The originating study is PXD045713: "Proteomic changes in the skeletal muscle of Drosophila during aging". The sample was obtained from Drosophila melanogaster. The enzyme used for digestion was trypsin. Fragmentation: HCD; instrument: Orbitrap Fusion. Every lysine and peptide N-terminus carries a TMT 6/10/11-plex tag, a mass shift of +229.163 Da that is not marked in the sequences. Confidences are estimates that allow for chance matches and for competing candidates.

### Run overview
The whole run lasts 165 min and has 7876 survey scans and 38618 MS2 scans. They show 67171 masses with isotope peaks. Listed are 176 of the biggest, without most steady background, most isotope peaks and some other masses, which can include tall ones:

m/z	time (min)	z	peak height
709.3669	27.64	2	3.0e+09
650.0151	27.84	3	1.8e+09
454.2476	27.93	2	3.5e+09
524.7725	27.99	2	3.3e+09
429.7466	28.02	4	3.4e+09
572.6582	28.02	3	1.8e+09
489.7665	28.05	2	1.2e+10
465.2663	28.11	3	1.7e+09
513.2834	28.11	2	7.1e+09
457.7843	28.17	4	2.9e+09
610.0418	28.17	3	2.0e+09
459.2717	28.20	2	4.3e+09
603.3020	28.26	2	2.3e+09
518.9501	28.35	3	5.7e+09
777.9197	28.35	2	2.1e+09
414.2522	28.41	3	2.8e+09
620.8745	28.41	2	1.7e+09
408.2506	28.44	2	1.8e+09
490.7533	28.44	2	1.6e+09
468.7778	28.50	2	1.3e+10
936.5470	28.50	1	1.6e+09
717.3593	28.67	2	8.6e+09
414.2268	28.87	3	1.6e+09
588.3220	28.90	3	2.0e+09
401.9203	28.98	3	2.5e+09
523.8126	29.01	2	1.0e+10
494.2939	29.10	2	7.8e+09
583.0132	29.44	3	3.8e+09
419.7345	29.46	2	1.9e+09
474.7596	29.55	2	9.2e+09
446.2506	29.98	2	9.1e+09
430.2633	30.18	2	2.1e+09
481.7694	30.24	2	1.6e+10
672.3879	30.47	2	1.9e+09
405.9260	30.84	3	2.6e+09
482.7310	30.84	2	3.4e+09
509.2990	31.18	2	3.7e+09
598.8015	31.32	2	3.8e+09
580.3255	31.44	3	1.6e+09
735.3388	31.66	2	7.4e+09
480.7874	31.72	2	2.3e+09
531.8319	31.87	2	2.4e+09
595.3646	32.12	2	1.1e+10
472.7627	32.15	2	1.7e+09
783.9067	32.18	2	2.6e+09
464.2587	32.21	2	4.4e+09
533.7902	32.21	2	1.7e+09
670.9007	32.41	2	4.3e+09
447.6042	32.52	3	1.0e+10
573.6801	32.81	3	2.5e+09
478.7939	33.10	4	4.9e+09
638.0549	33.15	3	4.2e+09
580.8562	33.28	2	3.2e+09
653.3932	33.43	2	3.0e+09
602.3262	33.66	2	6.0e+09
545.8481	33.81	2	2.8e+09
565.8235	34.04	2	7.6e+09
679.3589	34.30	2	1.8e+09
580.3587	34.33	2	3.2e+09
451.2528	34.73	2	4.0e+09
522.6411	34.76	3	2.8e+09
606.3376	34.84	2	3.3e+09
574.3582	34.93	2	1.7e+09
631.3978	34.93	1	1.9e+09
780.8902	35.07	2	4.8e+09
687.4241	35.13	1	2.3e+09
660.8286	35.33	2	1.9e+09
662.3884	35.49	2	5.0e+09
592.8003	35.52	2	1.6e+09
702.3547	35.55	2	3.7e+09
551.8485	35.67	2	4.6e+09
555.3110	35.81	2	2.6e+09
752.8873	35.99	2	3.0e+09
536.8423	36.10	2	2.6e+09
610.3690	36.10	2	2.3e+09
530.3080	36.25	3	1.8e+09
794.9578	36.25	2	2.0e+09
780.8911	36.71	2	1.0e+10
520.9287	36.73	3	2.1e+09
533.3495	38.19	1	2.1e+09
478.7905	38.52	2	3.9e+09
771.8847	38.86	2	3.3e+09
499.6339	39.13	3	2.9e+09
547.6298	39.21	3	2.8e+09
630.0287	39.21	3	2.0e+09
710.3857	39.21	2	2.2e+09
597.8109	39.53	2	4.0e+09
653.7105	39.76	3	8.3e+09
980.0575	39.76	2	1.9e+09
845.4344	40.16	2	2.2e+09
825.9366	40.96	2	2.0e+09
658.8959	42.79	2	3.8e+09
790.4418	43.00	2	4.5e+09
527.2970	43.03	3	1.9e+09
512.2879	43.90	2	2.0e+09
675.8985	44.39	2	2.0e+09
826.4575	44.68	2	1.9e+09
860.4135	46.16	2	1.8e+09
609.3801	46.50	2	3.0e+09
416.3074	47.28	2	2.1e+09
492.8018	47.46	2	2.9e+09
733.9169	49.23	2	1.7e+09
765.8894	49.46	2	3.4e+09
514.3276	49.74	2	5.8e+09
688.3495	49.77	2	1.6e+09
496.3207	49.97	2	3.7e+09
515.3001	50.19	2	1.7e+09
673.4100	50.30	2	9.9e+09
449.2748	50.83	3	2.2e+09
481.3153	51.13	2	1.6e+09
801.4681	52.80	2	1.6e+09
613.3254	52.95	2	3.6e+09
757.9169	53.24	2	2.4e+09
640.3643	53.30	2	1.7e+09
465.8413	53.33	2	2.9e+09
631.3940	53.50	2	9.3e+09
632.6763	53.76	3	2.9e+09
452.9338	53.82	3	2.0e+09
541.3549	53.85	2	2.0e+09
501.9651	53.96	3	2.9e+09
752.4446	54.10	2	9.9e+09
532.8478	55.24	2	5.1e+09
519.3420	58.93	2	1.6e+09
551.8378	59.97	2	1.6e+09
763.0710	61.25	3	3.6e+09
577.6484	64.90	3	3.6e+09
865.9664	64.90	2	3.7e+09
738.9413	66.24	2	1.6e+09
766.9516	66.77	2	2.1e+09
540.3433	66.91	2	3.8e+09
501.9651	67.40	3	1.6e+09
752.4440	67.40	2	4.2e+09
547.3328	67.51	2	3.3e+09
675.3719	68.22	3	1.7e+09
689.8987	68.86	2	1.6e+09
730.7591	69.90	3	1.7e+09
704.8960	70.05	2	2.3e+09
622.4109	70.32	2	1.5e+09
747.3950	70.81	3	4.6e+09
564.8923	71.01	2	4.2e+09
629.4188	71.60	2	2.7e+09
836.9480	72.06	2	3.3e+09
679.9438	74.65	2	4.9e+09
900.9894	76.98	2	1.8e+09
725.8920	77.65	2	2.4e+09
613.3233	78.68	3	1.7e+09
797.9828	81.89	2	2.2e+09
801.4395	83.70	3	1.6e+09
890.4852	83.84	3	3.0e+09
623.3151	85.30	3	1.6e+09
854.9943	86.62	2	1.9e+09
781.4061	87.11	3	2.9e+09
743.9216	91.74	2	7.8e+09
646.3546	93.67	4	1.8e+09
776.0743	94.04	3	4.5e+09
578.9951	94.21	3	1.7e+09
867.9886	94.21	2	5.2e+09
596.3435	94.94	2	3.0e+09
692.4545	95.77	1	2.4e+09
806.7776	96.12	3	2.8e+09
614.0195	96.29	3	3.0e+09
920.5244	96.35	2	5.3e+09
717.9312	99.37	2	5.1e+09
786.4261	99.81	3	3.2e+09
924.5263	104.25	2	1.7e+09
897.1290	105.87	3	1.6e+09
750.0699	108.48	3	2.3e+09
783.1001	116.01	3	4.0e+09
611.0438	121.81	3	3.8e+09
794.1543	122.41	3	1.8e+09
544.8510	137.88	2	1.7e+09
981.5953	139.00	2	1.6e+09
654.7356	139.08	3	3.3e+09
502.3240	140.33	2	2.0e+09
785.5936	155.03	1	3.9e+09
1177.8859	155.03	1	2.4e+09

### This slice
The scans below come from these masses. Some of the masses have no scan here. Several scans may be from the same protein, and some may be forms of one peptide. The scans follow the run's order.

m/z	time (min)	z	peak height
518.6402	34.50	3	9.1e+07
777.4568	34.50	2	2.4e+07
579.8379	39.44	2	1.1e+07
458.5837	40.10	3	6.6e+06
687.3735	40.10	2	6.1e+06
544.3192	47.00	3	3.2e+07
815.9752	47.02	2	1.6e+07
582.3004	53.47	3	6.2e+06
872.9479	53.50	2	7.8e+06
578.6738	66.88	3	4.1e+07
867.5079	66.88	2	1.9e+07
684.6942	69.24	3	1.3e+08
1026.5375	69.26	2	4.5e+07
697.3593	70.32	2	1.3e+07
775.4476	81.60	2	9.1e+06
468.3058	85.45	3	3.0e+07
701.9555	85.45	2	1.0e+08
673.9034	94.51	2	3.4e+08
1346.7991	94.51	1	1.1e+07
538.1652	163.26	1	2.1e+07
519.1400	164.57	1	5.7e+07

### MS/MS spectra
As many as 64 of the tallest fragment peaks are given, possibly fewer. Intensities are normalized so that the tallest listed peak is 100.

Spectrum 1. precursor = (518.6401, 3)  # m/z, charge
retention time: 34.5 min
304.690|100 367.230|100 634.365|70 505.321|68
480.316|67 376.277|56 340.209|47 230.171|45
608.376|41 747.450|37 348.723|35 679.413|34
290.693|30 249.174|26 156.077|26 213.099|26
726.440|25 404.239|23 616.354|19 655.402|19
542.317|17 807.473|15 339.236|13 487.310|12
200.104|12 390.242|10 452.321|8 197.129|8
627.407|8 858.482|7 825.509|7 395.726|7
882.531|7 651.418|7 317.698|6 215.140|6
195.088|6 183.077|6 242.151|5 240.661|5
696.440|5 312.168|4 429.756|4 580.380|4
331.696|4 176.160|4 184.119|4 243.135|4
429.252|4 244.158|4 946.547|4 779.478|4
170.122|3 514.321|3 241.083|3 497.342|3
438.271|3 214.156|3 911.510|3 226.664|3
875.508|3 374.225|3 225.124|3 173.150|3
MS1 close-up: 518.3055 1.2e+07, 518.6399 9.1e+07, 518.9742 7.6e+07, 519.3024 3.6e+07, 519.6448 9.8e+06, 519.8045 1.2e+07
Suggested sequence: HIQAQLEEK, probability 99%
Source protein: Spaghetti-squash activator, isoform C (sqa, A1Z7Y7)
Ions assigned:
* 184.12 = b1++
* 200.10 = int. QA
* 214.16 = int. IQ-CO
* 215.14 = int. LE-CO
* 225.12 = int. LE-H2O
* 230.17 = cleaved tag
* 240.66 = b2++
* 242.15 = int. IQ
* 243.14 = int. LE
* 244.16 = y2-H2O++
* 304.69 = b3++
* 331.70 = b4-NH3++
* 339.24 = a1+
* 340.21 = b4++
* 367.23 = b1+
* 374.23 = y4++
* 376.28 = y1+
* 395.73 = b5-NH3++
* 404.24 = b5++
* 429.25 = y5-H2O++
* 452.32 = a2+
* 480.32 = b2+
* 487.31 = y2-H2O+
* 505.32 = y2+
* 580.38 = a3+
* 608.38 = b3+
* 616.35 = y3-H2O+
* 634.37 = y3+
* 651.42 = a4+
* 679.41 = b4+
* 747.45 = y4+
* 779.48 = a5+
* 807.47 = b5+
* 858.48 = y5-NH3+
* 875.51 = y5+
* 946.55 = y6+

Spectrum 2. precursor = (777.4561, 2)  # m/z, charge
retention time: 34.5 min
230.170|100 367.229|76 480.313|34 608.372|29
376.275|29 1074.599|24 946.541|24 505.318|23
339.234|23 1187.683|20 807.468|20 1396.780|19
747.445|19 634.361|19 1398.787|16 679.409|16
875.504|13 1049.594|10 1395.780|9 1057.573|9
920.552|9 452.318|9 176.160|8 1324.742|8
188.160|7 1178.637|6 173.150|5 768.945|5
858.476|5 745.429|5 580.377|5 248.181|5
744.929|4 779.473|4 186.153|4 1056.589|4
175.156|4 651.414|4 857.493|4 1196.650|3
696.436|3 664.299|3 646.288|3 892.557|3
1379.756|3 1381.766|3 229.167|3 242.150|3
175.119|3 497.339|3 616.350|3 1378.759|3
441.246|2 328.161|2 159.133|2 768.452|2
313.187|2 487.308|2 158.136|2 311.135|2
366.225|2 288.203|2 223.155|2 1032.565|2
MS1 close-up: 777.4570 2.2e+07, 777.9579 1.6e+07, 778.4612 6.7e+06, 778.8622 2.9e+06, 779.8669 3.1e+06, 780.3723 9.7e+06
The same neutral mass as scan 1, at another charge and at about the same time. Shared peaks include scan 1's b4+, b5+, y1+, y2+, y3+, y4+, y5+ and y6+.
Suggested sequence: HIQAQLEEK, probability 99%
Source protein: Spaghetti-squash activator, isoform C (sqa, A1Z7Y7)
Ions assigned:
* 230.17 = cleaved tag
* 242.15 = int. IQ
* 313.19 = int. IQA
* 328.16 = int. QAQ
* 339.23 = a1+
* 367.23 = b1+
* 376.28 = y1+
* 441.25 = int. IQAQ
* 452.32 = a2+
* 480.31 = b2+
* 487.31 = y2-H2O+
* 505.32 = y2+
* 580.38 = a3+
* 608.37 = b3+
* 616.35 = y3-H2O+
* 634.36 = y3+
* 651.41 = a4+
* 679.41 = b4+
* 747.45 = y4+
* 768.45 = parent-H2O++
* 768.95 = parent-NH3++
* 779.47 = a5+
* 807.47 = b5+
* 857.49 = y5-H2O+
* 858.48 = y5-NH3+
* 875.50 = y5+
* 892.56 = a6+
* 920.55 = b6+
* 946.54 = y6+
* 1032.57 = b7-NH3+
* 1049.59 = b7+
* 1056.59 = y7-H2O+
* 1057.57 = y7-NH3+
* 1074.60 = y7+
* 1178.64 = b8+
* 1187.68 = y8+

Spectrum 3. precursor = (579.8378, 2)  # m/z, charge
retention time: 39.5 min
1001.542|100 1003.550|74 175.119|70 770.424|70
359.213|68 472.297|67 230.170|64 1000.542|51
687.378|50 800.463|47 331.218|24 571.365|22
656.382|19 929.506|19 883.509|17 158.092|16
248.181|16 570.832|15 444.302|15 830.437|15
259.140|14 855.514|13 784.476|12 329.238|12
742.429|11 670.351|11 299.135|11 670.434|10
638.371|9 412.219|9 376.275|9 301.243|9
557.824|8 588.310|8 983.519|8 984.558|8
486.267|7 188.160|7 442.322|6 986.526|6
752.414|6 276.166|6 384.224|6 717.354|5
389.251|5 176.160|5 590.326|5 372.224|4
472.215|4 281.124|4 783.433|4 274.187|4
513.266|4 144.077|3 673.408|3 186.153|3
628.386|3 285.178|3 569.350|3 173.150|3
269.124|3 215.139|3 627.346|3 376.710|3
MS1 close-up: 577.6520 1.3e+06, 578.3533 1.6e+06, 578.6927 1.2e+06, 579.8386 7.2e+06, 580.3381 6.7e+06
Suggested sequence: ELPSNLTR, probability 95%
Source protein: Prolyl endopeptidase (Dmel\CG5355, Q9VKW5)
Ions assigned:
* 158.09 = y1-NH3+
* 175.12 = y1+
* 215.14 = int. LT
* 230.17 = cleaved tag
* 259.14 = y2-NH3+
* 276.17 = y2+
* 281.12 = int. PSN-H2O
* 299.14 = int. PSN
* 331.22 = a1+
* 359.21 = b1+
* 372.22 = y3-NH3+
* 389.25 = y3+
* 412.22 = int. LPSN
* 444.30 = a2+
* 472.30 = b2+
* 486.27 = y4-NH3+
* 513.27 = int. PSNLT
* 569.35 = b3+
* 570.83 = parent-H2O++
* 590.33 = y5+
* 628.39 = a4+
* 638.37 = b4-H2O+
* 656.38 = b4+
* 670.35 = y6-NH3+
* 687.38 = y6+
* 742.43 = a5+
* 752.41 = b5-H2O+
* 770.42 = b5+
* 783.43 = y7-NH3+
* 800.46 = y7+
* 855.51 = a6+
* 883.51 = b6+
* 984.56 = b7+

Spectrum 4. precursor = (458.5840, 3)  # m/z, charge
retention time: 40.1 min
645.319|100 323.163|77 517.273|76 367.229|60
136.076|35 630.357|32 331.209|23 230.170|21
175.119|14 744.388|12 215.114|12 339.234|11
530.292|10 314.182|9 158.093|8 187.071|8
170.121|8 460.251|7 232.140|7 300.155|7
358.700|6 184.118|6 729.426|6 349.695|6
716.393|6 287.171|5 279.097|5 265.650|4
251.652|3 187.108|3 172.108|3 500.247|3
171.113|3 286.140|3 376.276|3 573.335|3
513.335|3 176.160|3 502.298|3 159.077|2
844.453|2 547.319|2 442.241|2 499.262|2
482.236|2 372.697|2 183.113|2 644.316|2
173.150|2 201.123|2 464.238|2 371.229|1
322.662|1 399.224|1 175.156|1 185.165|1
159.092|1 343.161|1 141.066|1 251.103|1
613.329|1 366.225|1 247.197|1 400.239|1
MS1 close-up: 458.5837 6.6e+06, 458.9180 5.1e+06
Suggested sequence: HYDVLGEVGR, probability 99%
Source protein: Spaghetti-squash activator, isoform C (sqa, A1Z7Y7)
Ions assigned:
* 136.08 = Imm-Y
* 158.09 = y1-NH3+
* 159.08 = int. GE-CO
* 171.11 = int. LG
* 175.12 = y1+
* 184.12 = b1++
* 187.07 = int. GE
* 215.11 = y2-NH3+
* 230.17 = cleaved tag
* 232.14 = y2+
* 251.10 = int. YD-CO
* 265.65 = b2++
* 279.10 = int. YD
* 286.14 = int. GEV
* 300.16 = int. LGE
* 314.18 = y3-NH3+
* 323.16 = b3++
* 331.21 = y3+
* 339.23 = a1+
* 343.16 = int. GEVG
* 367.23 = b1+
* 372.70 = b4++
* 399.22 = int. VLGE
* 442.24 = y4-H2O+
* 460.25 = y4+
* 499.26 = y5-H2O+
* 500.25 = y5-NH3+
* 502.30 = a2+
* 517.27 = y5+
* 530.29 = b2+
* 613.33 = y6-NH3+
* 630.36 = y6+
* 645.32 = b3+
* 716.39 = a4+
* 729.43 = y7+
* 744.39 = b4+
* 844.45 = y8+

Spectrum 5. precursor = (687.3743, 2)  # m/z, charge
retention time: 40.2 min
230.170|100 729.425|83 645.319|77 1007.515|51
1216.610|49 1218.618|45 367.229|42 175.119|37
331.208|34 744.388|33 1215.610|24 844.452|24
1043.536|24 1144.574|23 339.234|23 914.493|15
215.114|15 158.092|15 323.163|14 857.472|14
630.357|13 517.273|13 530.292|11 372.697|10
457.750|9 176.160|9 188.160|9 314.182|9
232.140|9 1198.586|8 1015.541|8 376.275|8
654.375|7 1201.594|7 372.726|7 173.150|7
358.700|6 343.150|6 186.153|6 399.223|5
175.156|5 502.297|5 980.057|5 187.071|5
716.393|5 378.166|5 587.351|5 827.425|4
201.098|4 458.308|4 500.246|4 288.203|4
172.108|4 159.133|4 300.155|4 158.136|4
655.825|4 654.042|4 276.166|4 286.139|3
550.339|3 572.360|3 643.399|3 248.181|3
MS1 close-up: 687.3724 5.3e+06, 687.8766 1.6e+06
The same neutral mass as scan 4, at another charge and at about the same time. Recurring here: scan 4's b4+, y1+, y2+, y3+, y5+, y6+, y7+ and y8+.
Suggested sequence: HYDVLGEVGR, probability 99%
Source protein: Spaghetti-squash activator, isoform C (sqa, A1Z7Y7)
Ions assigned:
* 158.09 = y1-NH3+
* 175.12 = y1+
* 187.07 = int. GE
* 215.11 = y2-NH3+
* 230.17 = cleaved tag
* 232.14 = y2+
* 286.14 = int. GEV
* 300.16 = int. LGE
* 314.18 = y3-NH3+
* 331.21 = y3+
* 339.23 = a1+
* 367.23 = b1+
* 378.17 = int. YDV
* 399.22 = int. VLGE
* 457.75 = b6++
* 500.25 = y5-NH3+
* 502.30 = a2+
* 517.27 = y5+
* 530.29 = b2+
* 630.36 = y6+
* 645.32 = b3+
* 716.39 = a4+
* 729.43 = y7+
* 744.39 = b4+
* 827.43 = y8-NH3+
* 844.45 = y8+
* 857.47 = b5+
* 914.49 = b6+
* 1007.52 = y9+
* 1015.54 = a7+
* 1043.54 = b7+

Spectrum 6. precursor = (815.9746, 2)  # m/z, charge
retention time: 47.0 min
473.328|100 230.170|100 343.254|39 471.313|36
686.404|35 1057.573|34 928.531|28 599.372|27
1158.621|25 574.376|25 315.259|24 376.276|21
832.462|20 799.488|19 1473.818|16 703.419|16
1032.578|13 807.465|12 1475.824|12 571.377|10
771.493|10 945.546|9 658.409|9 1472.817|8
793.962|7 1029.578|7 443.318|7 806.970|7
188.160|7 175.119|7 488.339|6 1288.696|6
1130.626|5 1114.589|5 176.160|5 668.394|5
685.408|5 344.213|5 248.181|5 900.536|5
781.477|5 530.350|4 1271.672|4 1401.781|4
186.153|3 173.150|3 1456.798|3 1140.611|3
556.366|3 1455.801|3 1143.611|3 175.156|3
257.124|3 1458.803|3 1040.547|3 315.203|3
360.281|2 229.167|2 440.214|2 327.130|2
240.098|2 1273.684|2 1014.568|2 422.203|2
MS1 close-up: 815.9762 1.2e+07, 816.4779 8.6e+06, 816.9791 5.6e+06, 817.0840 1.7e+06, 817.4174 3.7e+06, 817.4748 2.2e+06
Suggested sequence: LQQSIEETPK, probability 99%
Source protein: Spaghetti-squash activator, isoform C (sqa, A1Z7Y7)
Ions assigned:
* 230.17 = cleaved tag
* 257.12 = int. QQ
* 315.26 = a1+
* 343.25 = b1+
* 376.28 = y1+
* 443.32 = a2+
* 471.31 = b2+
* 473.33 = y2+
* 556.37 = y3-H2O+
* 571.38 = a3+
* 574.38 = y3+
* 599.37 = b3+
* 658.41 = a4+
* 668.39 = b4-H2O+
* 685.41 = y4-H2O+
* 686.40 = b4+
* 703.42 = y4+
* 771.49 = a5+
* 781.48 = b5-H2O+
* 799.49 = b5+
* 806.97 = parent-H2O++
* 807.47 = parent-NH3++
* 832.46 = y5+
* 900.54 = a6+
* 928.53 = b6+
* 945.55 = y6+
* 1014.57 = y7-H2O+
* 1029.58 = a7+
* 1032.58 = y7+
* 1040.55 = b7-NH3+
* 1057.57 = b7+
* 1130.63 = a8+
* 1140.61 = b8-H2O+
* 1143.61 = y8-NH3+
* 1158.62 = b8+
* 1271.67 = y9-NH3+
* 1288.70 = y9+

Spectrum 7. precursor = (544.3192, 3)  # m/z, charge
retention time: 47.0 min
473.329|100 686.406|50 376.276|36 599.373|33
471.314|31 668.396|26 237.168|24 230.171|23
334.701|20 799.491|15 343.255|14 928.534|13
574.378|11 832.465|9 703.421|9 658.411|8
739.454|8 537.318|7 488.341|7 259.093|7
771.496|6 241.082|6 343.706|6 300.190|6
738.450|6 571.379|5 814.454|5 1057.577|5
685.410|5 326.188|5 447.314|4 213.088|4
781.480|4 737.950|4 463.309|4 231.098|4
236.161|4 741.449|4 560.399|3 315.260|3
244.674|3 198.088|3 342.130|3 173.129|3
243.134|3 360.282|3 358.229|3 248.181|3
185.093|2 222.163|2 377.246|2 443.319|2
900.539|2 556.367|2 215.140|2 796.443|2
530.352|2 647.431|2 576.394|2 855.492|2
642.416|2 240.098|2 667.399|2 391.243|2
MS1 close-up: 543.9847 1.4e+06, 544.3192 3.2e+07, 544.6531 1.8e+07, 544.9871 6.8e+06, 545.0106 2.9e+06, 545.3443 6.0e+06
The same neutral mass as scan 6, in a different charge state and at about the same time. Recurring here: scan 6's b5+, b6+, b7+, y1+, y2+, y3+, y4+ and y5+.
Suggested sequence: LQQSIEETPK, probability 99%
Source protein: Spaghetti-squash activator, isoform C (sqa, A1Z7Y7)
Ions assigned:
* 213.09 = int. ET-H2O
* 215.14 = int. IE-CO
* 230.17 = cleaved tag
* 231.10 = int. ET
* 237.17 = y2++
* 241.08 = int. EE-H2O
* 243.13 = int. IE
* 259.09 = int. EE
* 315.26 = a1+
* 343.26 = b1+
* 376.28 = y1+
* 443.32 = a2+
* 471.31 = b2+
* 473.33 = y2+
* 556.37 = y3-H2O+
* 571.38 = a3+
* 574.38 = y3+
* 599.37 = b3+
* 658.41 = a4+
* 668.40 = b4-H2O+
* 685.41 = y4-H2O+
* 686.41 = b4+
* 703.42 = y4+
* 771.50 = a5+
* 781.48 = b5-H2O+
* 799.49 = b5+
* 814.45 = y5-H2O+
* 832.47 = y5+
* 900.54 = a6+
* 928.53 = b6+
* 1057.58 = b7+

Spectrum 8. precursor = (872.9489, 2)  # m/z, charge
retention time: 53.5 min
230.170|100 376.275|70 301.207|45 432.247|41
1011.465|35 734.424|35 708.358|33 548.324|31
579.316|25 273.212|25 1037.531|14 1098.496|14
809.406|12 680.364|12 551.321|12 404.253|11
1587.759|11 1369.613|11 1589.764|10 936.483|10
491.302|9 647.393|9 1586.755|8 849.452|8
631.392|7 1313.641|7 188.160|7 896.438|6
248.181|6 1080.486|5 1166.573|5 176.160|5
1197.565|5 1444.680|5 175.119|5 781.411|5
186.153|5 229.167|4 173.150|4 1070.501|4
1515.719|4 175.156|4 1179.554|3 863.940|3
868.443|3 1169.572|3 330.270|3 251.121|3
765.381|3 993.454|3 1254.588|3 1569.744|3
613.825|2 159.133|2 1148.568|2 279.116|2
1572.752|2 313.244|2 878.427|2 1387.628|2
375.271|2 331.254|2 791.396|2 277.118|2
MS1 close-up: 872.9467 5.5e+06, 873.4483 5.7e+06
Suggested sequence: AMFETSDSVGDK, probability 99%
Source protein: Probable cytochrome P450 6d5 (Cyp6d5, Q9VFP1)
Ions assigned:
* 230.17 = cleaved tag
* 251.12 = int. MF-CO
* 273.21 = a1+
* 277.12 = int. FE
* 279.12 = int. MF
* 301.21 = b1+
* 376.28 = y1+
* 404.25 = a2+
* 432.25 = b2+
* 491.30 = y2+
* 548.32 = y3+
* 551.32 = a3+
* 579.32 = b3+
* 647.39 = y4+
* 680.36 = a4+
* 708.36 = b4+
* 734.42 = y5+
* 781.41 = a5+
* 791.40 = b5-H2O+
* 809.41 = b5+
* 849.45 = y6+
* 863.94 = parent-H2O++
* 868.44 = a6+
* 878.43 = b6-H2O+
* 896.44 = b6+
* 936.48 = y7+
* 993.45 = b7-H2O+
* 1011.47 = b7+
* 1037.53 = y8+
* 1070.50 = a8+
* 1080.49 = b8-H2O+
* 1098.50 = b8+
* 1148.57 = y9-H2O+
* 1166.57 = y9+
* 1169.57 = a9+
* 1179.55 = b9-H2O+
* 1197.57 = b9+
* 1254.59 = b10+
* 1313.64 = y10+
* 1369.61 = b11+
* 1444.68 = y11+

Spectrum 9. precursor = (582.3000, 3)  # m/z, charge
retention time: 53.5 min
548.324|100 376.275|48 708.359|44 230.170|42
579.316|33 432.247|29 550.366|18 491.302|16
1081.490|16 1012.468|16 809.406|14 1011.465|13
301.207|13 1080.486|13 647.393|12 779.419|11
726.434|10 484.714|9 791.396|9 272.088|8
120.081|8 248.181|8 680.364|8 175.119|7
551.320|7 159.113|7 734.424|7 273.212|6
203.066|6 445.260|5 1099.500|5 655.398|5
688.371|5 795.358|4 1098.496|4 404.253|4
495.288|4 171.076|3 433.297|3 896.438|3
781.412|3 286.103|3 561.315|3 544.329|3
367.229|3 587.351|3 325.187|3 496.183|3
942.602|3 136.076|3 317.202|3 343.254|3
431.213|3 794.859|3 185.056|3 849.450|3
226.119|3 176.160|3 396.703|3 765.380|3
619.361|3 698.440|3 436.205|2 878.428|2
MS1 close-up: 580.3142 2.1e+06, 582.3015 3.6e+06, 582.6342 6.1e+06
Same neutral mass as scan 8, in a different charge state and at about the same time. Shared peaks include that scan's b7+, b8+, y1+, y2+, y3+, y4+, y5+ and y6+.
Suggested sequence: AMFETSDSVGDK, probability 99%
Source protein: Probable cytochrome P450 6d5 (Cyp6d5, Q9VFP1)
Ions assigned:
* 120.08 = Imm-F
* 185.06 = int. SD-H2O
* 203.07 = int. SD
* 230.17 = cleaved tag
* 273.21 = a1+
* 301.21 = b1+
* 376.28 = y1+
* 404.25 = a2+
* 432.25 = b2+
* 491.30 = y2+
* 548.32 = y3+
* 551.32 = a3+
* 579.32 = b3+
* 647.39 = y4+
* 680.36 = a4+
* 708.36 = b4+
* 734.42 = y5+
* 781.41 = a5+
* 791.40 = b5-H2O+
* 809.41 = b5+
* 849.45 = y6+
* 878.43 = b6-H2O+
* 896.44 = b6+
* 1011.47 = b7+
* 1012.47 = b7+ 13C
* 1080.49 = b8-H2O+
* 1081.49 = b8-H2O+ 13C
* 1098.50 = b8+

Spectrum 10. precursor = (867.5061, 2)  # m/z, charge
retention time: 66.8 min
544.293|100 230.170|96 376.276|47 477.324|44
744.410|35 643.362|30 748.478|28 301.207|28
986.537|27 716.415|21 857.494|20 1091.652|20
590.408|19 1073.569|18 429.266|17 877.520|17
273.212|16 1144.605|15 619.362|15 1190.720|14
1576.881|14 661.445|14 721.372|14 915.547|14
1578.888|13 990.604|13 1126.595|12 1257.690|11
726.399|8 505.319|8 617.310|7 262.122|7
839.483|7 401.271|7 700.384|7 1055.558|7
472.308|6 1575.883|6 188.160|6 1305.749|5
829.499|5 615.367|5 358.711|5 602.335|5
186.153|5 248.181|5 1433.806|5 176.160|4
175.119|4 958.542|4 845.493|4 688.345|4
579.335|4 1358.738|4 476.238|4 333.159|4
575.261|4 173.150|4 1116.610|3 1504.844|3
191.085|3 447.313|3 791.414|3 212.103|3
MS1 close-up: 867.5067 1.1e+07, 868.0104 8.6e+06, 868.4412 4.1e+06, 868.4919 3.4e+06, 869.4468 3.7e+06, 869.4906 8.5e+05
Suggested sequence: AQDVTLESAITK, probability 99%
Source protein: Complex I assembly factor Egm, mitochondrial (Egm, Q5U117)
Ions assigned:
* 230.17 = cleaved tag
* 273.21 = a1+
* 301.21 = b1+
* 376.28 = y1+
* 401.27 = a2+
* 429.27 = b2+
* 477.32 = y2+
* 544.29 = b3+
* 590.41 = y3+
* 615.37 = a4+
* 643.36 = b4+
* 661.45 = y4+
* 716.42 = a5+
* 726.40 = b5-H2O+
* 744.41 = b5+
* 748.48 = y5+
* 829.50 = a6+
* 839.48 = b6-H2O+
* 857.49 = b6+
* 877.52 = y6+
* 958.54 = a7+
* 986.54 = b7+
* 990.60 = y7+
* 1055.56 = b8-H2O+
* 1073.57 = b8+
* 1091.65 = y8+
* 1116.61 = a9+
* 1126.60 = b9-H2O+
* 1144.61 = b9+
* 1190.72 = y9+
* 1257.69 = b10+
* 1305.75 = y10+
* 1358.74 = b11+
* 1433.81 = y11+

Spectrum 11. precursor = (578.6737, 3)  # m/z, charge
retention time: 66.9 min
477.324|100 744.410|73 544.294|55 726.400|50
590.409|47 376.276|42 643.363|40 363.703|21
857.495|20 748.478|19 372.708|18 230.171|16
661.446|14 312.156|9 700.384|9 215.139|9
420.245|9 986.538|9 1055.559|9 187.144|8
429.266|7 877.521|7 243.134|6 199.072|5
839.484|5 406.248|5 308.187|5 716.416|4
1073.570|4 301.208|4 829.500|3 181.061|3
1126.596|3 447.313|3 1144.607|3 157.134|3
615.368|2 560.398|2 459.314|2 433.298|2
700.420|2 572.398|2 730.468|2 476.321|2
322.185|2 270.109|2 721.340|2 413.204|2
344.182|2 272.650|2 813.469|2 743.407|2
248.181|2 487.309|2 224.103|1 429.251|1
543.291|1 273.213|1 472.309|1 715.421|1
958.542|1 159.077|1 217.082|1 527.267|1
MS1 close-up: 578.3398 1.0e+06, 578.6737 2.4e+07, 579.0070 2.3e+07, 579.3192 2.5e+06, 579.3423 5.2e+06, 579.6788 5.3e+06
Same neutral mass as scan 10, at another charge and at about the same time. Recurring here: that scan's b8+, b9+, y1+, y2+, y3+, y4+, y5+ and y6+.
Suggested sequence: AQDVTLESAITK, probability 99%
Source protein: Complex I assembly factor Egm, mitochondrial (Egm, Q5U117)
Ions assigned:
* 159.08 = int. SA
* 187.14 = int. TL-CO
* 199.07 = int. ES-H2O
* 215.14 = int. TL
* 217.08 = int. ES
* 230.17 = cleaved tag
* 243.13 = int. LE
* 273.21 = a1+
* 301.21 = b1+
* 344.18 = int. TLE
* 376.28 = y1+
* 429.27 = b2+
* 459.31 = y2-H2O+
* 477.32 = y2+
* 527.27 = b3-NH3+
* 544.29 = b3+
* 572.40 = y3-H2O+
* 590.41 = y3+
* 615.37 = a4+
* 643.36 = b4+
* 661.45 = y4+
* 716.42 = a5+
* 726.40 = b5-H2O+
* 730.47 = y5-H2O+
* 744.41 = b5+
* 748.48 = y5+
* 829.50 = a6+
* 839.48 = b6-H2O+
* 857.50 = b6+
* 877.52 = y6+
* 958.54 = a7+
* 986.54 = b7+
* 1055.56 = b8-H2O+
* 1073.57 = b8+
* 1126.60 = b9-H2O+
* 1144.61 = b9+

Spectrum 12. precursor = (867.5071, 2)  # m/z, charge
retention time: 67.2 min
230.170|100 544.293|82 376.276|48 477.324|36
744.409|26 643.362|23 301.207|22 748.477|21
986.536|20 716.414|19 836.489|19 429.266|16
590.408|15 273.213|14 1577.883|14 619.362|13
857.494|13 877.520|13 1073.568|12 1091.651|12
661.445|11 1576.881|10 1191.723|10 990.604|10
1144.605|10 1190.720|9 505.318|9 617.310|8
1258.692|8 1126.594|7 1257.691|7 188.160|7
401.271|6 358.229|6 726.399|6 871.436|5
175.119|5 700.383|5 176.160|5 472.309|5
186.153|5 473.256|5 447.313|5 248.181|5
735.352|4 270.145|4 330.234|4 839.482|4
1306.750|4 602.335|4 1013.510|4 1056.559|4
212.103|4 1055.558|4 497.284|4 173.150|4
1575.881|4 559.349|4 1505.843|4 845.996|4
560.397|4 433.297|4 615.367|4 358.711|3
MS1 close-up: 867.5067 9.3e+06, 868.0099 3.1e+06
Same neutral mass as scan 11, in a different charge state and at about the same time. Recurring here: that scan's b8+, b9+, y1+, y2+, y3+, y4+, y5+ and y6+.
Suggested sequence: AQDVTLESAITK, probability 99%
Source protein: Complex I assembly factor Egm, mitochondrial (Egm, Q5U117)
Ions assigned:
* 230.17 = cleaved tag
* 273.21 = a1+
* 301.21 = b1+
* 376.28 = y1+
* 401.27 = a2+
* 429.27 = b2+
* 477.32 = y2+
* 544.29 = b3+
* 590.41 = y3+
* 615.37 = a4+
* 643.36 = b4+
* 661.45 = y4+
* 716.41 = a5+
* 726.40 = b5-H2O+
* 744.41 = b5+
* 748.48 = y5+
* 839.48 = b6-H2O+
* 857.49 = b6+
* 877.52 = y6+
* 986.54 = b7+
* 990.60 = y7+
* 1055.56 = b8-H2O+
* 1056.56 = b8-H2O+ 13C
* 1073.57 = b8+
* 1091.65 = y8+
* 1126.59 = b9-H2O+
* 1144.61 = b9+
* 1190.72 = y9+
* 1191.72 = y9+ 13C
* 1257.69 = b10+
* 1258.69 = b10+ 13C

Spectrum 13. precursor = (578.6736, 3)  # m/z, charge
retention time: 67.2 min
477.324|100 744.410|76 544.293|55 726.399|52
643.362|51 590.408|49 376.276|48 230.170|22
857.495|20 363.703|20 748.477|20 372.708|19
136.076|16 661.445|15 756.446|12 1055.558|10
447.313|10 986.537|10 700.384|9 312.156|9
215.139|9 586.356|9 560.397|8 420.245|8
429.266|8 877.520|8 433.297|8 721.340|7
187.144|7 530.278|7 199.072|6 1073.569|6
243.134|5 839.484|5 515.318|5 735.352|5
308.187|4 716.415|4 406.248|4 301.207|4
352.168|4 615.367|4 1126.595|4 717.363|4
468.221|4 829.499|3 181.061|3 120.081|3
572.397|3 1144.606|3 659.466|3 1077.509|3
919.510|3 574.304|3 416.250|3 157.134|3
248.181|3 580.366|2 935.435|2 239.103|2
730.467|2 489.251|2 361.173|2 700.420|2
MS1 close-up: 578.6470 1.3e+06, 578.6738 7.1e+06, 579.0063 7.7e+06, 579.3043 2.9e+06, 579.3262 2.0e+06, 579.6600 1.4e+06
The same precursor as scan 11 and at about the same time. Recurring here: scan 11's b8+, b9+, y1+, y2+, y3+, y4+, y5+ and y6+.
Suggested sequence: AQDVTLESAITK, probability 99%
Source protein: Complex I assembly factor Egm, mitochondrial (Egm, Q5U117)
Ions assigned:
* 187.14 = int. TL-CO
* 215.14 = int. TL
* 230.17 = cleaved tag
* 243.13 = int. LE
* 301.21 = b1+
* 376.28 = y1+
* 429.27 = b2+
* 477.32 = y2+
* 544.29 = b3+
* 572.40 = y3-H2O+
* 590.41 = y3+
* 615.37 = a4+
* 643.36 = b4+
* 661.45 = y4+
* 716.42 = a5+
* 726.40 = b5-H2O+
* 730.47 = y5-H2O+
* 744.41 = b5+
* 748.48 = y5+
* 829.50 = a6+
* 839.48 = b6-H2O+
* 857.50 = b6+
* 877.52 = y6+
* 986.54 = b7+
* 1055.56 = b8-H2O+
* 1073.57 = b8+
* 1126.60 = b9-H2O+
* 1144.61 = b9+

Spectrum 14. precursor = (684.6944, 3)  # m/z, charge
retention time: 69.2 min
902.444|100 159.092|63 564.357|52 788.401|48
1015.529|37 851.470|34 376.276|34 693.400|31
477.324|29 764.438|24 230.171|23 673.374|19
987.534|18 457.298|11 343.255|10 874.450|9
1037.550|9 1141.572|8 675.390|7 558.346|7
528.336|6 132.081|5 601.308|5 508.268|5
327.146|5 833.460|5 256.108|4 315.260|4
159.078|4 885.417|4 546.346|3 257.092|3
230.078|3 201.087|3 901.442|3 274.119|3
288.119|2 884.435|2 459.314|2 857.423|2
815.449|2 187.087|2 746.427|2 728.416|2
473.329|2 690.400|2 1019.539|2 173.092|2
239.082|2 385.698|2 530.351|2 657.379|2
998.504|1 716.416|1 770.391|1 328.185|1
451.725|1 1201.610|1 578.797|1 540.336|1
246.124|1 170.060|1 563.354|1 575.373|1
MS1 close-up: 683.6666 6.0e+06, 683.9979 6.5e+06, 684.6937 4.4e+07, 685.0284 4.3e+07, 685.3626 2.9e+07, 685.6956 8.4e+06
Suggested sequence: INTDDNIWSAESTK, probability 99%
Source protein: Probable cytochrome P450 6d5 (Cyp6d5, Q9VFP1)
Ions assigned:
* 159.08 = int. SA
* 159.09 = Imm-W
* 173.09 = int. AE-CO
* 201.09 = int. AE
* 230.08 = int. DN
* 230.17 = cleaved tag
* 246.12 = int. WS-CO
* 256.11 = int. WS-H2O
* 274.12 = int. WS
* 288.12 = int. SAE
* 315.26 = a1+
* 343.26 = b1+
* 376.28 = y1+
* 457.30 = b2+
* 459.31 = y2-H2O+
* 477.32 = y2+
* 530.35 = a3+
* 540.34 = b3-H2O+
* 546.35 = y3-H2O+
* 558.35 = b3+
* 564.36 = y3+
* 673.37 = b4+
* 675.39 = y4-H2O+
* 693.40 = y4+
* 746.43 = y5-H2O+
* 764.44 = y5+
* 770.39 = b5-H2O+
* 788.40 = b5+
* 833.46 = y6-H2O+
* 851.47 = y6+
* 874.45 = a6+
* 884.44 = b6-H2O+
* 885.42 = b6-NH3+
* 902.44 = b6+
* 987.53 = a7+
* 998.50 = b7-NH3+
* 1015.53 = b7+
* 1019.54 = y7-H2O+
* 1037.55 = y7+
* 1201.61 = b8+

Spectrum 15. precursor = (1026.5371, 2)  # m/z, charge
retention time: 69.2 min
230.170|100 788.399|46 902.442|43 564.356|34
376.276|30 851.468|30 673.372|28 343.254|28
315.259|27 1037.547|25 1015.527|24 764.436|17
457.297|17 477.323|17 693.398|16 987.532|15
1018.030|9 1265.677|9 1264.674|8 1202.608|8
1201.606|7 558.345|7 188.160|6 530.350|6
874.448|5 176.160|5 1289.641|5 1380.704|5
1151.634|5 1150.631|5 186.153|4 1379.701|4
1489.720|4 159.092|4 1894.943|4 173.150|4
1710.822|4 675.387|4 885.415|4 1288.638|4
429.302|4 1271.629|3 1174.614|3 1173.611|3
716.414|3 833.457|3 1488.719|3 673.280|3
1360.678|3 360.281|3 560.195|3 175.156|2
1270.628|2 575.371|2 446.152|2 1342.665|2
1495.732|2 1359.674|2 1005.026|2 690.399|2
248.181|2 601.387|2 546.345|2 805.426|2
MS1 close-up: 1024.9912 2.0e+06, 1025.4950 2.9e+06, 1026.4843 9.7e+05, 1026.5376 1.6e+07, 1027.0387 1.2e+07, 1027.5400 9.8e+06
The same neutral mass as scan 14, in a different charge state and at about the same time. The peaks in common include scan 14's b8+, y1+, y2+, y3+, y4+, y5+, y6+ and y7+.
Suggested sequence: INTDDNIWSAESTK, probability 99%
Source protein: Probable cytochrome P450 6d5 (Cyp6d5, Q9VFP1)
Ions assigned:
* 159.09 = Imm-W
* 230.17 = cleaved tag
* 315.26 = a1+
* 343.25 = b1+
* 376.28 = y1+
* 429.30 = a2+
* 446.15 = int. NTDD
* 457.30 = b2+
* 477.32 = y2+
* 530.35 = a3+
* 546.35 = y3-H2O+
* 558.35 = b3+
* 564.36 = y3+
* 673.37 = b4+
* 675.39 = y4-H2O+
* 693.40 = y4+
* 764.44 = y5+
* 788.40 = b5+
* 833.46 = y6-H2O+
* 851.47 = y6+
* 874.45 = a6+
* 885.42 = b6-NH3+
* 902.44 = b6+
* 987.53 = a7+
* 1015.53 = b7+
* 1018.03 = parent-NH3++
* 1037.55 = y7+
* 1150.63 = y8+
* 1151.63 = y8+ 13C
* 1173.61 = a8+
* 1174.61 = a8+ 13C
* 1201.61 = b8+
* 1202.61 = b8+ 13C
* 1264.67 = y9+
* 1265.68 = y9+ 13C
* 1270.63 = b9-H2O+
* 1271.63 = b9-H2O+ 13C
* 1288.64 = b9+
* 1289.64 = b9+ 13C
* 1359.67 = b10+
* 1360.68 = b10+ 13C
* 1379.70 = y10+
* 1380.70 = y10+ 13C
* 1488.72 = b11+
* 1489.72 = b11+ 13C

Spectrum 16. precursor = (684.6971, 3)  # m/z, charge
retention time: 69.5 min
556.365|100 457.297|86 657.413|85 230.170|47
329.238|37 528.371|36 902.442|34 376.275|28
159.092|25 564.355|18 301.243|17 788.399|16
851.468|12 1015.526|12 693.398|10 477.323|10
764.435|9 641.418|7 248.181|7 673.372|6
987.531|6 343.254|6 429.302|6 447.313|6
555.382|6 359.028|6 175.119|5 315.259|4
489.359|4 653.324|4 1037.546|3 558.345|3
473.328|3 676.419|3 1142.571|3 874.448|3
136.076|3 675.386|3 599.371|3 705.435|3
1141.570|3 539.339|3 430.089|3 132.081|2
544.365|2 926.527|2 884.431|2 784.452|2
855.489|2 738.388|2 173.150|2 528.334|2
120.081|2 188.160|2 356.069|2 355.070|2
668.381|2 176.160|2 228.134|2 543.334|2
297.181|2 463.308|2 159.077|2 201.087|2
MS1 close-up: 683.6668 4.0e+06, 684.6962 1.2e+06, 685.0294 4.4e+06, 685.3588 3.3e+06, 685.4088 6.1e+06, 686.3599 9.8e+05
The same precursor as scan 14 and at about the same time. Shared peaks include that scan's b7+, y1+, y2+, y3+, y4+, y5+, y6+ and y7+.
Suggested sequence: INTDDNIWSAESTK, probability 90%
Source protein: Probable cytochrome P450 6d5 (Cyp6d5, Q9VFP1)
Ions assigned:
* 159.09 = Imm-W
* 230.17 = cleaved tag
* 315.26 = a1+
* 343.25 = b1+
* 376.28 = y1+
* 429.30 = a2+
* 457.30 = b2+
* 477.32 = y2+
* 558.35 = b3+
* 564.36 = y3+
* 673.37 = b4+
* 675.39 = y4-H2O+
* 693.40 = y4+
* 764.44 = y5+
* 788.40 = b5+
* 851.47 = y6+
* 874.45 = a6+
* 884.43 = b6-H2O+
* 902.44 = b6+
* 987.53 = a7+
* 1015.53 = b7+
* 1037.55 = y7+

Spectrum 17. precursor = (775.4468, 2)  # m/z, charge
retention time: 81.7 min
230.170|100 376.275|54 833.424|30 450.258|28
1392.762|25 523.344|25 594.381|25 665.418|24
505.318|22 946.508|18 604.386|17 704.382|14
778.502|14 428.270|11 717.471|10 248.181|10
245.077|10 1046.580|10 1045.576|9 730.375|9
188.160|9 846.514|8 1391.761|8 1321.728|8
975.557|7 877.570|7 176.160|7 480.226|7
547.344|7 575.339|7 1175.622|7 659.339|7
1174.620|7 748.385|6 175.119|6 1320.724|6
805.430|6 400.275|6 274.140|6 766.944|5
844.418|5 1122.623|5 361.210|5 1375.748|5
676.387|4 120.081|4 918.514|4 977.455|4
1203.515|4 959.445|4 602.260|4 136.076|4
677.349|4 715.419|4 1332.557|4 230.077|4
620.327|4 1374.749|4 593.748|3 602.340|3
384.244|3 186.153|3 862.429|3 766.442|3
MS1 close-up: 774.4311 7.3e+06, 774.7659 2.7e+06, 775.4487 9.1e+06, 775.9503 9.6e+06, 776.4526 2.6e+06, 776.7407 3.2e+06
Suggested sequence: PTFEEIVEK, probability 99%
Source protein: Acyl-CoA binding protein 6, isoform A (Acbp6, Q9VS21)
Ions assigned:
* 120.08 = Imm-F
* 230.17 = cleaved tag
* 376.28 = y1+
* 400.28 = a2+
* 428.27 = b2+
* 505.32 = y2+
* 547.34 = a3+
* 575.34 = b3+
* 604.39 = y3+
* 676.39 = a4+
* 704.38 = b4+
* 717.47 = y4+
* 766.44 = parent-H2O++
* 766.94 = parent-H2O++ 13C
* 805.43 = a5+
* 833.42 = b5+
* 846.51 = y5+
* 918.51 = a6+
* 946.51 = b6+
* 975.56 = y6+
* 1045.58 = b7+
* 1046.58 = b7+ 13C
* 1122.62 = y7+
* 1174.62 = b8+
* 1175.62 = b8+ 13C
Probably mixed in: MATSGANDEDEVVIAAFK (3+), giving y2+ 523.34, y3+ 594.38, b4+ 620.33, y4+ 665.42, b5+ 677.35, b6+ 748.39, y5+ 778.50, b7+ 862.43, y6+ 877.57, b8+ 977.46

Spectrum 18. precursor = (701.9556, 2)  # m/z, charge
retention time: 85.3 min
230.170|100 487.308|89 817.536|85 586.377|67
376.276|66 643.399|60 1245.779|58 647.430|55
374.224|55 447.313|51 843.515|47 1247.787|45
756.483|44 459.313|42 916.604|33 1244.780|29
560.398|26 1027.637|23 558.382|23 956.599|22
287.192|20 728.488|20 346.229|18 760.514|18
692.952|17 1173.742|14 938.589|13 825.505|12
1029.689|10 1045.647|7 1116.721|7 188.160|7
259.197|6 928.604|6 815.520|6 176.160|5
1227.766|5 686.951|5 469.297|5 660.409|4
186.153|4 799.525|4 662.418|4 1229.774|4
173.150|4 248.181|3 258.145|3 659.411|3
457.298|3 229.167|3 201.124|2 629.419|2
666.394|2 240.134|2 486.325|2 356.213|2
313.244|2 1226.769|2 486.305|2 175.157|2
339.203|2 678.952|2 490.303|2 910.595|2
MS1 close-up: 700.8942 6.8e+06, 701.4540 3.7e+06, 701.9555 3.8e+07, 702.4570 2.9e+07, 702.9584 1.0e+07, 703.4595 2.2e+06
Suggested sequence: GSLVGLSLAK, probability 99%
Source protein: Complex I assembly factor Egm, mitochondrial (Egm, Q5U117)
Ions assigned:
* 201.12 = int. SL
* 230.17 = cleaved tag
* 240.13 = int. GLS-H2O
* 258.15 = int. GLS
* 259.20 = a1+
* 287.19 = b1+
* 346.23 = a2+
* 356.21 = b2-H2O+
* 374.22 = b2+
* 376.28 = y1+
* 447.31 = y2+
* 459.31 = a3+
* 469.30 = b3-H2O+
* 487.31 = b3+
* 558.38 = a4+
* 560.40 = y3+
* 586.38 = b4+
* 629.42 = y4-H2O+
* 643.40 = b5+
* 647.43 = y4+
* 692.95 = parent-H2O++
* 728.49 = a6+
* 756.48 = b6+
* 760.51 = y5+
* 799.53 = y6-H2O+
* 815.52 = a7+
* 817.54 = y6+
* 825.51 = b7-H2O+
* 843.52 = b7+
* 916.60 = y7+
* 928.60 = a8+
* 938.59 = b8-H2O+
* 956.60 = b8+
* 1027.64 = b9+
* 1029.69 = y8+
* 1116.72 = y9+

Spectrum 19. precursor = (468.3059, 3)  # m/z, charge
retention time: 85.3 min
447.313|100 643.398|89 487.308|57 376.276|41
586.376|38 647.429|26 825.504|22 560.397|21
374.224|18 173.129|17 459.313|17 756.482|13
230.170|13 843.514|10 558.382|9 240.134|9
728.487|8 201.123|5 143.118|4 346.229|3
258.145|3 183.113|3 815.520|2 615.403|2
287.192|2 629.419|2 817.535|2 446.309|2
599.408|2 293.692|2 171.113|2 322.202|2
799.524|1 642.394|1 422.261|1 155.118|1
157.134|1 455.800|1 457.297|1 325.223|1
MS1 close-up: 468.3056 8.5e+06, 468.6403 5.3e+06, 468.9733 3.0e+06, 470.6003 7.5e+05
The same neutral mass as scan 18, at another charge and at about the same time. Shared peaks include that scan's b5+, b6+, b7+, y1+, y2+, y3+, y4+ and y6+.
Suggested sequence: GSLVGLSLAK, probability 99%
Source protein: Complex I assembly factor Egm, mitochondrial (Egm, Q5U117)
Ions assigned:
* 143.12 = int. GL-CO
* 171.11 = int. GL
* 173.13 = int. SL-CO
* 183.11 = int. SL-H2O
* 201.12 = int. SL
* 230.17 = cleaved tag
* 240.13 = int. GLS-H2O
* 258.15 = int. GLS
* 287.19 = b1+
* 346.23 = a2+
* 374.22 = b2+
* 376.28 = y1+
* 447.31 = y2+
* 459.31 = a3+
* 487.31 = b3+
* 558.38 = a4+
* 560.40 = y3+
* 586.38 = b4+
* 615.40 = a5+
* 629.42 = y4-H2O+
* 643.40 = b5+
* 647.43 = y4+
* 728.49 = a6+
* 756.48 = b6+
* 799.52 = y6-H2O+
* 815.52 = a7+
* 817.54 = y6+
* 825.50 = b7-H2O+
* 843.51 = b7+

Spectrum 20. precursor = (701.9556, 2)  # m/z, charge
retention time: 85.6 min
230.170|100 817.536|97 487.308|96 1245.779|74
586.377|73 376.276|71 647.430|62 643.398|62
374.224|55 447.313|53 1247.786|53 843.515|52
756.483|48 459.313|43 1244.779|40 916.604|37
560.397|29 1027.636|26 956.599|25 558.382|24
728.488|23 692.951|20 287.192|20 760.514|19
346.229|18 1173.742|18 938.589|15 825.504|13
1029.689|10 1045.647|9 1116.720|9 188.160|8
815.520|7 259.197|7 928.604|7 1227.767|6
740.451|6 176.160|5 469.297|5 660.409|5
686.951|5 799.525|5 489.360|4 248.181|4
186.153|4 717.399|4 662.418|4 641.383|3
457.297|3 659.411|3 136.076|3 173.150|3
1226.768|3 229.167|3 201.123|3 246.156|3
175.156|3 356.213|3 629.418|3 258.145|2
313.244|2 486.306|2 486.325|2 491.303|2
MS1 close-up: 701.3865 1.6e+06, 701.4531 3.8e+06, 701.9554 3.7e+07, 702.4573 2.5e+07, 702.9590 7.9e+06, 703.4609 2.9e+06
Same precursor as scan 18 and at about the same time. Recurring here: scan 18's y2+, y3+, y4+, y5+, y6+, y7+, y8+ and y9+.
Suggested sequence: GSLVGLSLAK, probability 99%
Source protein: Complex I assembly factor Egm, mitochondrial (Egm, Q5U117)
Ions assigned:
* 201.12 = int. SL
* 230.17 = cleaved tag
* 258.15 = int. GLS
* 259.20 = a1+
* 287.19 = b1+
* 346.23 = a2+
* 356.21 = b2-H2O+
* 374.22 = b2+
* 376.28 = y1+
* 447.31 = y2+
* 459.31 = a3+
* 469.30 = b3-H2O+
* 487.31 = b3+
* 558.38 = a4+
* 560.40 = y3+
* 586.38 = b4+
* 629.42 = y4-H2O+
* 643.40 = b5+
* 647.43 = y4+
* 692.95 = parent-H2O++
* 728.49 = a6+
* 756.48 = b6+
* 760.51 = y5+
* 799.53 = y6-H2O+
* 815.52 = a7+
* 817.54 = y6+
* 825.50 = b7-H2O+
* 843.52 = b7+
* 916.60 = y7+
* 928.60 = a8+
* 938.59 = b8-H2O+
* 956.60 = b8+
* 1027.64 = b9+
* 1029.69 = y8+
* 1116.72 = y9+

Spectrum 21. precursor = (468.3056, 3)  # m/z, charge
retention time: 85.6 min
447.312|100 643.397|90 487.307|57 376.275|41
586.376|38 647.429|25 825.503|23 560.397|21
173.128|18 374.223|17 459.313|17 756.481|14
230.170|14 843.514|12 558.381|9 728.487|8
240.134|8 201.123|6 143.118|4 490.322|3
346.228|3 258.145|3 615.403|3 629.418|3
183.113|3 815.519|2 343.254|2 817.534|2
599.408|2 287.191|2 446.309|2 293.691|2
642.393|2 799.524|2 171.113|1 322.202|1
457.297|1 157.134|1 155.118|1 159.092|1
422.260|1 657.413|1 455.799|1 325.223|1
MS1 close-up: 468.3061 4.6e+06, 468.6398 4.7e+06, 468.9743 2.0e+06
The same precursor as scan 19 and at about the same time. Recurring here: scan 19's b5+, b6+, b7+, y1+, y2+, y3+, y4+ and y6+.
Suggested sequence: GSLVGLSLAK, probability 99%
Source protein: Complex I assembly factor Egm, mitochondrial (Egm, Q5U117)
Ions assigned:
* 143.12 = int. GL-CO
* 171.11 = int. GL
* 173.13 = int. SL-CO
* 183.11 = int. SL-H2O
* 201.12 = int. SL
* 230.17 = cleaved tag
* 240.13 = int. GLS-H2O
* 258.15 = int. GLS
* 287.19 = b1+
* 346.23 = a2+
* 374.22 = b2+
* 376.28 = y1+
* 447.31 = y2+
* 459.31 = a3+
* 487.31 = b3+
* 558.38 = a4+
* 560.40 = y3+
* 586.38 = b4+
* 615.40 = a5+
* 629.42 = y4-H2O+
* 643.40 = b5+
* 647.43 = y4+
* 728.49 = a6+
* 756.48 = b6+
* 799.52 = y6-H2O+
* 815.52 = a7+
* 817.53 = y6+
* 825.50 = b7-H2O+
* 843.51 = b7+

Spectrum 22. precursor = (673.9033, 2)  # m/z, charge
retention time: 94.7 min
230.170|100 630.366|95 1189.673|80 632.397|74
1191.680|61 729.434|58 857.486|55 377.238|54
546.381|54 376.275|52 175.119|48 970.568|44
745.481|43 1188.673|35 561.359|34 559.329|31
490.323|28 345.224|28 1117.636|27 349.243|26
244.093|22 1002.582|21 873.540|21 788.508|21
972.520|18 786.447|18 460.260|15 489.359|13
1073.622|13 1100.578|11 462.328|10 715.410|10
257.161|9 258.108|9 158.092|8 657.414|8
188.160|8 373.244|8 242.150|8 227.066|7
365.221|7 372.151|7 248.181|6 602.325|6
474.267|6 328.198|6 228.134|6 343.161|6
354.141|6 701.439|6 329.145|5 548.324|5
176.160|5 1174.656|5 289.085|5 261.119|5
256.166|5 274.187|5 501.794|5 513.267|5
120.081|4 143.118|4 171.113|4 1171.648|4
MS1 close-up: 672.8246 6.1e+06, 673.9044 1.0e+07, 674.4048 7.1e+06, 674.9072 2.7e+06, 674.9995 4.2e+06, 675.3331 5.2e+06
Suggested sequence: FIAALQEAVR, probability 99%
Source protein: Prolyl endopeptidase (Dmel\CG5355, Q9VKW5)
Ions assigned:
* 120.08 = Imm-F
* 143.12 = int. AV-CO
* 158.09 = y1-NH3+
* 171.11 = int. AV
* 175.12 = y1+
* 230.17 = cleaved tag
* 242.15 = int. LQ
* 256.17 = int. IAA
* 257.16 = y2-NH3+
* 258.11 = int. QE
* 274.19 = y2+
* 328.20 = y3-NH3+
* 329.15 = int. QEA
* 345.22 = y3+
* 349.24 = a1+
* 377.24 = b1+
* 462.33 = a2+
* 474.27 = y4+
* 490.32 = b2+
* 561.36 = b3+
* 602.33 = y5+
* 632.40 = b4+
* 715.41 = y6+
* 745.48 = b5+
* 786.45 = y7+
* 857.49 = y8+
* 873.54 = b6+
* 970.57 = y9+
* 1002.58 = b7+
* 1073.62 = b8+

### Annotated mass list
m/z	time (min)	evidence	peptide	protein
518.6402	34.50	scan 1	HIQAQLEEK	sqa
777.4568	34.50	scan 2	HIQAQLEEK	sqa
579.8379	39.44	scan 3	ELPSNLTR	Prolyl endopeptidase (Q9VKW5)
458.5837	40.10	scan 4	HYDVLGEVGR	sqa
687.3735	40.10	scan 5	HYDVLGEVGR	sqa
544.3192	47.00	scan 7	LQQSIEETPK	sqa
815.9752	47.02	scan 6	LQQSIEETPK	sqa
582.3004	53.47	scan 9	AMFETSDSVGDK	Cyp6d5
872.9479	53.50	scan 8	AMFETSDSVGDK	Cyp6d5
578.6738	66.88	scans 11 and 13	AQDVTLESAITK	Egm
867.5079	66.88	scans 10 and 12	AQDVTLESAITK	Egm
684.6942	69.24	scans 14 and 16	INTDDNIWSAESTK	Cyp6d5
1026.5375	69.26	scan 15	INTDDNIWSAESTK	Cyp6d5
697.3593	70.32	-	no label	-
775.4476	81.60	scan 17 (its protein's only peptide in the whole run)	PTFEEIVEK	Acbp6 (rests on one peptide)
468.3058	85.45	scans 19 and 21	GSLVGLSLAK	Egm
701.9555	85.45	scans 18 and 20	GSLVGLSLAK	Egm
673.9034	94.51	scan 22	FIAALQEAVR	Prolyl endopeptidase (Q9VKW5)
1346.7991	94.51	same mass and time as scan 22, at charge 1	FIAALQEAVR	Prolyl endopeptidase (Q9VKW5)
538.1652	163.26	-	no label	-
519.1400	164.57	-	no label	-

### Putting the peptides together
- Scans 1, 2, 4, 5, 6 and 7: 3 peptides of Spaghetti-squash activator, isoform C (sqa, A1Z7Y7). These scans cover residues 33-42, 673-682 and 876-884 of its 888 residues.
- Scans 3 and 22: 2 peptides of Prolyl endopeptidase (Dmel\CG5355, Q9VKW5). These scans cover residues 31-38 and 697-706 of its 756 residues.
- Scans 8, 9, 14, 15 and 16: 2 peptides of Probable cytochrome P450 6d5 (Cyp6d5, Q9VFP1). These scans cover residues 141-152 and 280-293 of its 508 residues.
- Scans 10, 11, 12, 13, 18, 19, 20 and 21: 2 peptides of Complex I assembly factor Egm, mitochondrial (Egm, Q5U117). These scans cover residues 327-336 and 392-403 of its 639 residues.